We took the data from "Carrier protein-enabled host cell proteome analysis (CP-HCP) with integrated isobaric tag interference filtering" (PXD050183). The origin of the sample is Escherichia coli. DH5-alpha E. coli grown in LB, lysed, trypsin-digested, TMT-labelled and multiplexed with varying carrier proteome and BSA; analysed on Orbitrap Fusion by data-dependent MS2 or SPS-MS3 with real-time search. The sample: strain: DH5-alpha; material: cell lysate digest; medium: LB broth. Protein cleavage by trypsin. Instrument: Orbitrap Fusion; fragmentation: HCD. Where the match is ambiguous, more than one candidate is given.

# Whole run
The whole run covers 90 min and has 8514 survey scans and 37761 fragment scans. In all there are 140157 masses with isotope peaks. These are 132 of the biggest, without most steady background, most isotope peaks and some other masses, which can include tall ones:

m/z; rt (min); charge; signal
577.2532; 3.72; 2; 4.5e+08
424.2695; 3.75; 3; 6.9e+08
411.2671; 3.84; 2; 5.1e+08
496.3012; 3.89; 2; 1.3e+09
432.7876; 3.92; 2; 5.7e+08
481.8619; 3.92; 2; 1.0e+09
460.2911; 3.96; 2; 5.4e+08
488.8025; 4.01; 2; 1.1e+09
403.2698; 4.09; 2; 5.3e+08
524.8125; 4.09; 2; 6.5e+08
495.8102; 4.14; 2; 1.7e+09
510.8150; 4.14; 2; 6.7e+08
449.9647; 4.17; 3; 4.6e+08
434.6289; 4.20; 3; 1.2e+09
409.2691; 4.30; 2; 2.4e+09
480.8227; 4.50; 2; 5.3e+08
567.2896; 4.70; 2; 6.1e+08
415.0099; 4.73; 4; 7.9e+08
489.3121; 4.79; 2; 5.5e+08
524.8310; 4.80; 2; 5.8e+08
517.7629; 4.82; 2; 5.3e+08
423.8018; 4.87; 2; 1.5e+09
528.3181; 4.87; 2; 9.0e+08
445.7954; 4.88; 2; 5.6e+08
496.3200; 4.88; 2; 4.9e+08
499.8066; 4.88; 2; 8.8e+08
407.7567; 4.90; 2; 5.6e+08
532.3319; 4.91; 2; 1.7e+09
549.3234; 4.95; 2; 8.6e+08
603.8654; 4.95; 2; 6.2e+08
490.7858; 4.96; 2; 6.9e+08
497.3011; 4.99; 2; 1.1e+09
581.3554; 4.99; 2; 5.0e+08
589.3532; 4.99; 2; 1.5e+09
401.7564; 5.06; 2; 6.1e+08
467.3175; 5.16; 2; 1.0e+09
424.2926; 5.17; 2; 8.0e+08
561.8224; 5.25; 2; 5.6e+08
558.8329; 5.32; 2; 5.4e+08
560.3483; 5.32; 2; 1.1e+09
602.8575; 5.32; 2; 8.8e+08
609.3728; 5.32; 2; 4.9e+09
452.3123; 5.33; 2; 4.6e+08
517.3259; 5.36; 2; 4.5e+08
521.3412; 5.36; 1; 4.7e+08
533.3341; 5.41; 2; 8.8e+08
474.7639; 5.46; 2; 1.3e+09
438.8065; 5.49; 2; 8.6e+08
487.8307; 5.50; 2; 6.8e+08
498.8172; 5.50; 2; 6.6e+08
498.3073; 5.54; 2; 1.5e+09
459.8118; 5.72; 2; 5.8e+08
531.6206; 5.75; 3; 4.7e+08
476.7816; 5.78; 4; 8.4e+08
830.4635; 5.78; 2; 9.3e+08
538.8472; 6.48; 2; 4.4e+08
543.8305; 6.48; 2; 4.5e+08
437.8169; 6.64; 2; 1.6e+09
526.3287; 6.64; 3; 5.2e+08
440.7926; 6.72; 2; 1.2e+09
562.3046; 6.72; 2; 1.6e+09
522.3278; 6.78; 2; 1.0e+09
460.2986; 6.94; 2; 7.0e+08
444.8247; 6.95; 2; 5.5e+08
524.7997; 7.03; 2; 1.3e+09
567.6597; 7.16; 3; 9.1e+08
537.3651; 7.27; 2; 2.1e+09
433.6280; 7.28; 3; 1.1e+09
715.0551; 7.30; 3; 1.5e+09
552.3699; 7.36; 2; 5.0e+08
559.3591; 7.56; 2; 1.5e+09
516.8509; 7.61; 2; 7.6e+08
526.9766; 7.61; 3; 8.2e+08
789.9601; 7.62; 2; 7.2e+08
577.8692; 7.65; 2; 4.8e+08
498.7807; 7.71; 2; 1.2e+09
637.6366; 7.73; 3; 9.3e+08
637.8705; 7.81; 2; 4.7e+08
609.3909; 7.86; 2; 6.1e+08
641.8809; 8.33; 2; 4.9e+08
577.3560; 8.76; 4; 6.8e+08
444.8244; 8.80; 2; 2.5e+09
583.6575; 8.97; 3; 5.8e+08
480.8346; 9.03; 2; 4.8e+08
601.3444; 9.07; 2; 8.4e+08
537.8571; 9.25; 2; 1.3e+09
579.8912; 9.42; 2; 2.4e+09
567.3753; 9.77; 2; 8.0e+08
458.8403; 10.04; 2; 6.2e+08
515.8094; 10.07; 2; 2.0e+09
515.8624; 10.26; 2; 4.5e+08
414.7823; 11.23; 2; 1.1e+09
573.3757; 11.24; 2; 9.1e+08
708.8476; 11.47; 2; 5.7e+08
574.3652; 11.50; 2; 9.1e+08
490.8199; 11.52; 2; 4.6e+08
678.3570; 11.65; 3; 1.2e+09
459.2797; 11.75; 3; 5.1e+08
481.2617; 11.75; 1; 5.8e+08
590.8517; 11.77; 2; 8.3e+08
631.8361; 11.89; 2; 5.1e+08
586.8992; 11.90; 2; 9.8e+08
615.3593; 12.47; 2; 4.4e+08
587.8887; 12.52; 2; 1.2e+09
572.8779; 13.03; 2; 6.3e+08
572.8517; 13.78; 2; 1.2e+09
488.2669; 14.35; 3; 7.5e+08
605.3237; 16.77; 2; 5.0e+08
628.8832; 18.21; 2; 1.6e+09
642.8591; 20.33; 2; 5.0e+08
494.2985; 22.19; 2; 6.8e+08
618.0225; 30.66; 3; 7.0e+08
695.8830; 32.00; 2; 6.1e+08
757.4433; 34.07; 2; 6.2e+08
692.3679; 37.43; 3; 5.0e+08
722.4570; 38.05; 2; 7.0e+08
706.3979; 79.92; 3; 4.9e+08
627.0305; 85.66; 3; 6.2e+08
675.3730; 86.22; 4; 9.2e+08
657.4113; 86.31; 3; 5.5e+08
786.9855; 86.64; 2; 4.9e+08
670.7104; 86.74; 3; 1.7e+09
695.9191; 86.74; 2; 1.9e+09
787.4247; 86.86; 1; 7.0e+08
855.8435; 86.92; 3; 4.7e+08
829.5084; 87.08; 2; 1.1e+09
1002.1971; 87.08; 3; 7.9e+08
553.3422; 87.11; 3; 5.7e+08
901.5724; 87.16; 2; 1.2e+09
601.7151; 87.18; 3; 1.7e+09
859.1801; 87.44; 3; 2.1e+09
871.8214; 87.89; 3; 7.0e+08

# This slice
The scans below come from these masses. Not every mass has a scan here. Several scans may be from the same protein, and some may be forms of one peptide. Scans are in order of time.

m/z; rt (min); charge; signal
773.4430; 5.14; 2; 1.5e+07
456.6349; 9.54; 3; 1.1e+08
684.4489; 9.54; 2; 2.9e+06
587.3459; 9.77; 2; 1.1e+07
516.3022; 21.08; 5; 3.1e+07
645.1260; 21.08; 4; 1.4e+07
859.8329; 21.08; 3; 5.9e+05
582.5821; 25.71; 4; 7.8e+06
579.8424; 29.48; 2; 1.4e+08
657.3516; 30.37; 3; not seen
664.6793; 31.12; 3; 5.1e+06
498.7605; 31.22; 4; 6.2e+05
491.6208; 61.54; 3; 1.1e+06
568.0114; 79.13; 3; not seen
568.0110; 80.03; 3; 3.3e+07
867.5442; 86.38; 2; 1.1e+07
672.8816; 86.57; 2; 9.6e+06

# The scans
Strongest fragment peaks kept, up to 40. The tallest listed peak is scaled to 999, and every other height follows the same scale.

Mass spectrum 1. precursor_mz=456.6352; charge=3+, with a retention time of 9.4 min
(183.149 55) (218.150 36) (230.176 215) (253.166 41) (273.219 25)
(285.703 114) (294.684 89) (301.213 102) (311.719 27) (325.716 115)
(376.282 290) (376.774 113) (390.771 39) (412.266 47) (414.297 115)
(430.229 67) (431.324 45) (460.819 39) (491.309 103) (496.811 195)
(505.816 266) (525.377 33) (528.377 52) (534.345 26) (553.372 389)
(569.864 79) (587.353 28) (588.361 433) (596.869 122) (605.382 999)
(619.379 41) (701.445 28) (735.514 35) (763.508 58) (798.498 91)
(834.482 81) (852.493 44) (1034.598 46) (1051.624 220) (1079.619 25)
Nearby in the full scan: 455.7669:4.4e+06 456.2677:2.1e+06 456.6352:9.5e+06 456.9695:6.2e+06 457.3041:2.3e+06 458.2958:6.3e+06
Best candidate: (tmt)-ALRPLPDK(tmt) - 99%
Protein: Lysine--tRNA ligase, heat inducible (lysU, P0A8N6) (or a close relative)
Matched peaks: 588.361 (y3); 553.372 (b3-NH3); 376.282 (y1); 496.811 (b7^2); 325.716 (b4-NH3^2); 414.297 (b2); 285.703 (b3^2); 491.309 (y2); 301.213 (b1); 798.498 (y5); 294.684 (y3^2); 763.508 (b5-NH3); 390.771 (b5^2); 701.445 (y4); 534.345 (y7^2); 273.219 (a1)

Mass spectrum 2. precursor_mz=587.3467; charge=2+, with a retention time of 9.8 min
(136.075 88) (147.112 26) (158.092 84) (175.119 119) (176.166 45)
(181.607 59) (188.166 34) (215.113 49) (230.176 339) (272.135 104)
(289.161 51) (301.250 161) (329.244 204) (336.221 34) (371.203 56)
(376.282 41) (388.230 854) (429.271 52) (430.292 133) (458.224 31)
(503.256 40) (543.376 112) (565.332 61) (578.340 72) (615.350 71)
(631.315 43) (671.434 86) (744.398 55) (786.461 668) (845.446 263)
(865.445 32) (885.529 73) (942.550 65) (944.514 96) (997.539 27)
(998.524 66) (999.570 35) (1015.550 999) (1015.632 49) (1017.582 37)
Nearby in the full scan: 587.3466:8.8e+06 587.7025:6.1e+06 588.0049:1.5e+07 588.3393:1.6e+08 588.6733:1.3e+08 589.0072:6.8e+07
Best candidate: (tmt)-VTLQDVGGR - 99%
Protein: Lysine--tRNA ligase, heat inducible (lysU, P0A8N6) (or a close relative)
Matched peaks: 388.230 (y4); 786.461 (b5); 845.446 (y8); 329.244 (b1); 301.250 (a1); 430.292 (b2); 175.119 (y1); 543.376 (b3); 272.135 (y3-NH3); 671.434 (b4); 158.092 (y1-NH3); 885.529 (b6); 578.340 (precursor-H2O^2); 942.550 (b7); 371.203 (y4-NH3); 744.398 (y7); 289.161 (y3); 215.113 (y2-NH3); 631.315 (y6); 503.256 (y5); 999.570 (b8); 458.224 (TLQD internal)

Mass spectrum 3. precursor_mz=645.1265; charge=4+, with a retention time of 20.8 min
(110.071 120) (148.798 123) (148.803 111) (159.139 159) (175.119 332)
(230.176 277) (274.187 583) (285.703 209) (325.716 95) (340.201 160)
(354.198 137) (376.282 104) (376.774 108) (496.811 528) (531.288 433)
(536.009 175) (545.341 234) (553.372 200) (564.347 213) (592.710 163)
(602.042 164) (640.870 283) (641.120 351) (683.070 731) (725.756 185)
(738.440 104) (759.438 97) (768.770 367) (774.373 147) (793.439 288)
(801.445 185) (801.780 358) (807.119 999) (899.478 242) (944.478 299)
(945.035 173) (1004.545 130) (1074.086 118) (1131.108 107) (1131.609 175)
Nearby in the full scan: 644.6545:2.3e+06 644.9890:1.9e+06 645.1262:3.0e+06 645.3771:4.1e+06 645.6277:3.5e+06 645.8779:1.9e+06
Compared with scan 1, the neutral mass is about 1209.59 Da heavier. Shared peaks include scan 1's b3^2 and b7^2. Shifted by that mass, divided by the ion's charge: that scan's y3^2 to 899.478 (y13^2 here).
Best candidate: (tmt)-ALRPLPDK(tmt)FHGLQDQEVR - 99%
Protein: Lysine--tRNA ligase, heat inducible (lysU, P0A8N6)
Matched peaks: 683.070 (b14^3); 274.187 (y2); 496.811 (b7^2); 531.288 (y4); 768.770 (b16^3); 801.780 (b17^3); 641.120 (precursor-NH3^4 isotope); 175.119 (y1); 944.478 (y8); 793.439 (y11^2); 640.870 (precursor-NH3^4); 899.478 (y13^2); 545.341 (b10^3); 564.347 (b11^3); 285.703 (b3^2); 553.372 (b3-NH3); 725.756 (b15^3); 602.042 (b12^3); 774.373 (y6); 1004.545 (y15^2); 110.071 (immonium H); 1074.086 (y16-NH3^2); 325.716 (b4-NH3^2)

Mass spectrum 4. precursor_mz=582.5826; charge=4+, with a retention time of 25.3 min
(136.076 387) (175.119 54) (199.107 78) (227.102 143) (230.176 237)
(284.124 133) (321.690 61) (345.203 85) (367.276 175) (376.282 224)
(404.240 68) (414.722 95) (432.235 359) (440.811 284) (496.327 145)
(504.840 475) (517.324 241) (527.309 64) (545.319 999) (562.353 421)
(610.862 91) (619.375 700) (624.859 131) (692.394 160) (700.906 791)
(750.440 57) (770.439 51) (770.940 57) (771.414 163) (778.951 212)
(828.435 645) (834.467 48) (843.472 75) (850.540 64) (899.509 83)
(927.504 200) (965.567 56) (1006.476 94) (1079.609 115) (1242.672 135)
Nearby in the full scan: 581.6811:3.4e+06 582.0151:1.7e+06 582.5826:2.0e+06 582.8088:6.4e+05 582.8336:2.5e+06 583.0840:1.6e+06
Best candidate: (tmt)-DSLPEGVYNDQFK(tmt)K(tmt) - 99%
Protein: Lysine--tRNA ligase, heat inducible (lysU, P0A8N6)
Matched peaks: 545.319 (b3); 700.906 (y7^2); 619.375 (y6^2); 828.435 (b6); 504.840 (y4^2); 562.353 (y5^2); 136.076 (immonium Y); 432.235 (b2); 440.811 (y3^2); 517.324 (a3); 376.282 (y1); 778.951 (y9^2); 927.504 (b7); 367.276 (y2^2); 771.414 (b5); 692.394 (y7-NH3^2); 496.327 (y4-NH3^2); 610.862 (y6-NH3^2); 345.203 (b1); 899.509 (a7); 843.472 (y10^2); 404.240 (a2); 527.309 (b3-H2O); 750.440 (y8^2); 770.940 (y9-NH3^2 isotope); 770.439 (y9-NH3^2); 834.467 (y10-H2O^2)

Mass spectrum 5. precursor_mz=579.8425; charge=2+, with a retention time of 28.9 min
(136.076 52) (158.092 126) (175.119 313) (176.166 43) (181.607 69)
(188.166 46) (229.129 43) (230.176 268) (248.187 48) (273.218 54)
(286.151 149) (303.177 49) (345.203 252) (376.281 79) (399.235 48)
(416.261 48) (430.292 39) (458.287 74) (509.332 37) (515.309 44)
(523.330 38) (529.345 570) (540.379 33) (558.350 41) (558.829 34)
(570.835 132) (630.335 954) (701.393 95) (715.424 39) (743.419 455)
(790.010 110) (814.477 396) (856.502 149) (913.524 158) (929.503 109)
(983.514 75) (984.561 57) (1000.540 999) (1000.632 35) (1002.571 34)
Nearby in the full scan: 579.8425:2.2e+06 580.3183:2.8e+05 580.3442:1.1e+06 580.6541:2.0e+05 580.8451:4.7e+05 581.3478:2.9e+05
Best candidate: (tmt)-DLGDIIGAR - 99%
Protein: Lysine--tRNA ligase, heat inducible (lysU, P0A8N6)
Matched peaks: 630.335 (b4); 529.345 (y5); 743.419 (b5); 814.477 (y8); 175.119 (y1); 345.203 (b1); 913.524 (b7); 856.502 (b6); 286.151 (y3-NH3); 570.835 (precursor-H2O^2); 158.092 (y1-NH3); 701.393 (y7); 458.287 (b2); 984.561 (b8); 303.177 (y3); 399.235 (y4-NH3); 416.261 (y4); 515.309 (b3); 229.129 (y2-NH3); 715.424 (a5); 430.292 (a2)

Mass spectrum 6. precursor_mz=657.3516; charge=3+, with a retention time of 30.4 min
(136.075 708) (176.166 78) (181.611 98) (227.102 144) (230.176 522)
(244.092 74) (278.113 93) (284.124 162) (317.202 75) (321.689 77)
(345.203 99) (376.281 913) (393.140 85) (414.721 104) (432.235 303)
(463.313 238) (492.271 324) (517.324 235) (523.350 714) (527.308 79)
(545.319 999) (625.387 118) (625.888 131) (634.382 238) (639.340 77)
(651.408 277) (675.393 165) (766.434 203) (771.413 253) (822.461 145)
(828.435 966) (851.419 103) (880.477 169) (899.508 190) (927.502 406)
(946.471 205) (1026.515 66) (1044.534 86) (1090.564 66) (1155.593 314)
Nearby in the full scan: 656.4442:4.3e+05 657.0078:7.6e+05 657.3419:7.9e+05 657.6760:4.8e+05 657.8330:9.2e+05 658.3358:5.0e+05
Relative to scan 4, this peptide measures about 357.27 Da lighter. Shared peaks include scan 4's b1, b2, b3, b5, b6, b7 and y1.
Best candidate: (tmt)-DSLPEGVYNDQFK(tmt) - 99%
Protein: Lysine--tRNA ligase, heat inducible (lysU, P0A8N6)
Matched peaks: 545.319 (b3); 828.435 (b6); 376.281 (y1); 523.350 (y2); 136.075 (immonium Y); 927.502 (b7); 432.235 (b2); 651.408 (y3); 771.413 (b5); 634.382 (y3-NH3); 517.324 (a3); 766.434 (y4); 899.508 (a7); 880.477 (y5); 284.124 (PEG internal); 227.102 (PE internal); 345.203 (b1); 278.113 (YN internal); 393.140 (YND internal); 527.308 (b3-H2O); 317.202 (a1); 244.092 (DQ internal); 1026.515 (y6-NH3); 1090.564 (b8)

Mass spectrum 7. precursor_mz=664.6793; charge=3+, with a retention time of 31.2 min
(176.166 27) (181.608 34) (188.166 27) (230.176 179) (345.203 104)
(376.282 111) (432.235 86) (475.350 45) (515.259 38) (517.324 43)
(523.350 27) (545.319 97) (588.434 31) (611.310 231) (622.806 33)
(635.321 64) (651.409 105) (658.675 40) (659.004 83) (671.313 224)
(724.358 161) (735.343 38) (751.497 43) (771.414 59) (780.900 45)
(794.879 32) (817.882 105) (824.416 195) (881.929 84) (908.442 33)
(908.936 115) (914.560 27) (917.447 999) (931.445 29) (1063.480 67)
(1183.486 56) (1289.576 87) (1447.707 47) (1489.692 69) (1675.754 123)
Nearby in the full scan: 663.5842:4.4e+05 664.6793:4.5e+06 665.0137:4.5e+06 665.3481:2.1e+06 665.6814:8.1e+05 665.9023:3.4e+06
Against scan 6, the neutral mass is about 21.98 Da heavier. Shared peaks include scan 6's b1, b2, b3, b5, y1, y2 and y3.
Best candidate: (tmt)-DSLPEGVYNDQFK(tmt) + a sodium ion in place of a proton (+21.982 Da) (site open) - 90%
Protein: Lysine--tRNA ligase, heat inducible (lysU, P0A8N6)
Matched peaks: 611.310 (y8^2); 824.416 (y12^2); 724.358 (y10^2); 376.282 (y1); 651.409 (y3); 345.203 (b1); 545.319 (b3); 432.235 (b2); 659.004 (precursor-NH3^3); 771.414 (b5); 1447.707 (y10); 780.900 (y11^2); 517.324 (a3); 658.675 (precursor-H2O^3); 523.350 (y2)

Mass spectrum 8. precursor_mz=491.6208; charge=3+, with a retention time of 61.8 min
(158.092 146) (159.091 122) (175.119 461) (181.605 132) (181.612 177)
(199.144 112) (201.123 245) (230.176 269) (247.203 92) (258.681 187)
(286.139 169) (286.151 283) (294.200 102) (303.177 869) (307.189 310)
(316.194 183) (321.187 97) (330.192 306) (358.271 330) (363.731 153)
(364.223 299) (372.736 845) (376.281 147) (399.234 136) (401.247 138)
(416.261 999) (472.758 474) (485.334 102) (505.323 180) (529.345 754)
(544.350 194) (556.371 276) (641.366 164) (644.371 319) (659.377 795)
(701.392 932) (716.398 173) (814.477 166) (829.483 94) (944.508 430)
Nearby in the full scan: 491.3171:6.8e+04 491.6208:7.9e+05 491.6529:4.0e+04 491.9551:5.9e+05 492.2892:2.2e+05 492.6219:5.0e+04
Compared with scan 5, the neutral mass is about 314.17 Da heavier. Shared peaks include that scan's y1, y3, y4, y5, y7 and y8. Moved by the same mass: scan 5's b1 to 659.377 (b3 here), b3 to 829.483 (b5 here), b4 to 944.508 (b6 here).
Best candidate: (tmt)-KWDLGDIIGAR - 75%; alternatively K(tmt)WDLGDIIGAR - 25%
Too few site-determining ions to place the modification firmly.
Protein: Lysine--tRNA ligase, heat inducible (lysU, P0A8N6)
Matched peaks (best match): 416.261 (y4); 701.392 (y7); 303.177 (y3); 659.377 (b3); 529.345 (y5); 472.758 (b6^2); 175.119 (y1); 944.508 (b6); 358.271 (b1); 644.371 (y6); 330.192 (b3^2); 286.151 (y3-NH3); 544.350 (b2); 286.139 (DLG internal); 814.477 (y8); 641.366 (b3-H2O); 158.092 (y1-NH3); 399.234 (y4-NH3); 159.091 (immonium W); 321.187 (b3-H2O^2); 829.483 (b5)

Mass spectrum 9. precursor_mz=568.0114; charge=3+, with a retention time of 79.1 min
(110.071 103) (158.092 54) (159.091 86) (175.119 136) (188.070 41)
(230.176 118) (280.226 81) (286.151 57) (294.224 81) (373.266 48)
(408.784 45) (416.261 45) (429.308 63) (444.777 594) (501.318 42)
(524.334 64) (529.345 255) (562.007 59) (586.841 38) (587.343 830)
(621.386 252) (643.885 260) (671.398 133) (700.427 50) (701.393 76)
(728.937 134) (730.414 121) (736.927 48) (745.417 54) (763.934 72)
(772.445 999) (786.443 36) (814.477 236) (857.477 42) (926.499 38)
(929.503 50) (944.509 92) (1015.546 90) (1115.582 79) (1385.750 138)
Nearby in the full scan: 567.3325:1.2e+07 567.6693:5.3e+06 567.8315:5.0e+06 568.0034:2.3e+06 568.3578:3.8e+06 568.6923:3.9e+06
Compared with scan 5, the neutral mass is about 543.34 Da heavier. Recurring here: scan 5's y1, y4, y5, y7 and y8.
Best candidate: (tmt)-K(tmt)WDLGDIIGAR - 99%
Protein: Lysine--tRNA ligase, heat inducible (lysU, P0A8N6)
Matched peaks: 643.885 (b7^2); 529.345 (y5); 814.477 (y8); 175.119 (y1); 728.937 (b9^2); 159.091 (immonium W); 1115.582 (y10); 701.393 (y7); 562.007 (precursor-H2O^3); 286.151 (y3-NH3); 158.092 (y1-NH3); 700.427 (b8^2); 929.503 (y9); 416.261 (y4)

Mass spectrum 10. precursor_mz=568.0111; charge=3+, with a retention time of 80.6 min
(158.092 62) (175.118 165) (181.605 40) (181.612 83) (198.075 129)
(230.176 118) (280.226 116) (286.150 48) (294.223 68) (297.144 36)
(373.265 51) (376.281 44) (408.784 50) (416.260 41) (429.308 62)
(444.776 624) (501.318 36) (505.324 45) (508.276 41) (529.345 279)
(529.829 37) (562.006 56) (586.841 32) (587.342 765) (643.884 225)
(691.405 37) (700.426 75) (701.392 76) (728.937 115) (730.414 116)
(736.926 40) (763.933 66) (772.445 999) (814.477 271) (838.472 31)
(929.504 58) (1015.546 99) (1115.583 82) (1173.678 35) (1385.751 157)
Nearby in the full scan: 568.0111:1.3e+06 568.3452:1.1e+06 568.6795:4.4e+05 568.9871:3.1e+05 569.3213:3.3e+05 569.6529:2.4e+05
Same precursor as scan 9, but 2 min later. Shared peaks include that scan's b9^2, y1, y4, y5, y7, y8, y9 and y10.
Best candidate: (tmt)-K(tmt)WDLGDIIGAR - 99%
Protein: Lysine--tRNA ligase, heat inducible (lysU, P0A8N6)
Matched peaks: 587.342 (b6^2); 444.776 (b3^2); 529.345 (y5); 814.477 (y8); 643.884 (b7^2); 175.118 (y1); 728.937 (b9^2); 1115.583 (y10); 701.392 (y7); 700.426 (b8^2); 294.223 (b1^2); 158.092 (y1-NH3); 929.504 (y9); 562.006 (precursor-H2O^3); 286.150 (y3-NH3); 416.260 (y4); 691.405 (b8-H2O^2); 529.829 (b5^2); 501.318 (b4^2); 1173.678 (b6)

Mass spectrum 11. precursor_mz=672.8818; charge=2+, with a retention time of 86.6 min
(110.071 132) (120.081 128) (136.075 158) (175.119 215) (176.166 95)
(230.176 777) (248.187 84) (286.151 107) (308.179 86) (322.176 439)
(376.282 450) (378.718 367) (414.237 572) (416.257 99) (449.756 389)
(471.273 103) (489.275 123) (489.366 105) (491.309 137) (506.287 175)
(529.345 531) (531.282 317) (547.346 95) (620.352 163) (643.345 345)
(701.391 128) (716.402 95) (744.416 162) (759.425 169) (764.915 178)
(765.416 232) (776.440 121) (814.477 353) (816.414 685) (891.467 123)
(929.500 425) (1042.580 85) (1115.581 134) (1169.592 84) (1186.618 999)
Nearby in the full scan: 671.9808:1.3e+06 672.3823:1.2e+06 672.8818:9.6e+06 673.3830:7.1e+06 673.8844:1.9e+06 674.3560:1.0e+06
Relative to scan 5, this peptide measures about 186.08 Da heavier. The peaks in common include that scan's y1, y5 and y8. Shifted by that mass: scan 5's b1 to 531.282 (b2 here), b3 to 701.391 (b4 here), b4 to 816.414 (b5 here), b5 to 929.500 (b6 here), b6 to 1042.580 (b7 here).
Best candidate: (tmt)-WDLGDIIGAR - 99%
Protein: Lysine--tRNA ligase, heat inducible (lysU, P0A8N6)
Matched peaks: 816.414 (b5); 529.345 (y5); 929.500 (b6); 814.477 (y8); 531.282 (b2); 175.119 (y1); 701.391 (b4); 286.151 (y3-NH3); 416.257 (b1); 1042.580 (b7)

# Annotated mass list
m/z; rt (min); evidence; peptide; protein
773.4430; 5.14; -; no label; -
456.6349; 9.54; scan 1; (tmt)-ALRPLPDK(tmt); lysU (or a close relative)
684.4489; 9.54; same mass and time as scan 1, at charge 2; (tmt)-ALRPLPDK(tmt); lysU (or a close relative)
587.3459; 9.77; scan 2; (tmt)-VTLQDVGGR; lysU (or a close relative)
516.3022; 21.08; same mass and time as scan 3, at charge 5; (tmt)-ALRPLPDK(tmt)FHGLQDQEVR; lysU
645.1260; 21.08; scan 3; (tmt)-ALRPLPDK(tmt)FHGLQDQEVR; lysU
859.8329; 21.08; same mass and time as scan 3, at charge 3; (tmt)-ALRPLPDK(tmt)FHGLQDQEVR; lysU
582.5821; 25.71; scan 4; (tmt)-DSLPEGVYNDQFK(tmt)K(tmt); lysU
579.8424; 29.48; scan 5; (tmt)-DLGDIIGAR; lysU
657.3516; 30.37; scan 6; (tmt)-DSLPEGVYNDQFK(tmt); lysU
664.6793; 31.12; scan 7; (tmt)-DSLPEGVYNDQFK(tmt) plus a sodium ion in place of a proton (+21.982 Da), site not determined; lysU
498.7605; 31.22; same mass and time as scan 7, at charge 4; (tmt)-DSLPEGVYNDQFK(tmt) + a sodium ion in place of a proton (+21.982 Da) (site open); lysU
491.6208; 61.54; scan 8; (tmt)-KWDLGDIIGAR (site uncertain); lysU
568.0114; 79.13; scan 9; (tmt)-K(tmt)WDLGDIIGAR; lysU
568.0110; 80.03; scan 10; (tmt)-K(tmt)WDLGDIIGAR; lysU
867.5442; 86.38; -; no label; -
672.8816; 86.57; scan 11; (tmt)-WDLGDIIGAR; lysU

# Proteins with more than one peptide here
- Scans 1, 2, 3, 4, 5, 6, 7, 8, 9, 10 and 11: 8 peptides of Lysine--tRNA ligase, heat inducible (lysU, P0A8N6). These scans cover residues 86-94, 102-125 and 149-166 of its 505 residues. 2 of the peptides could also come from a close relative.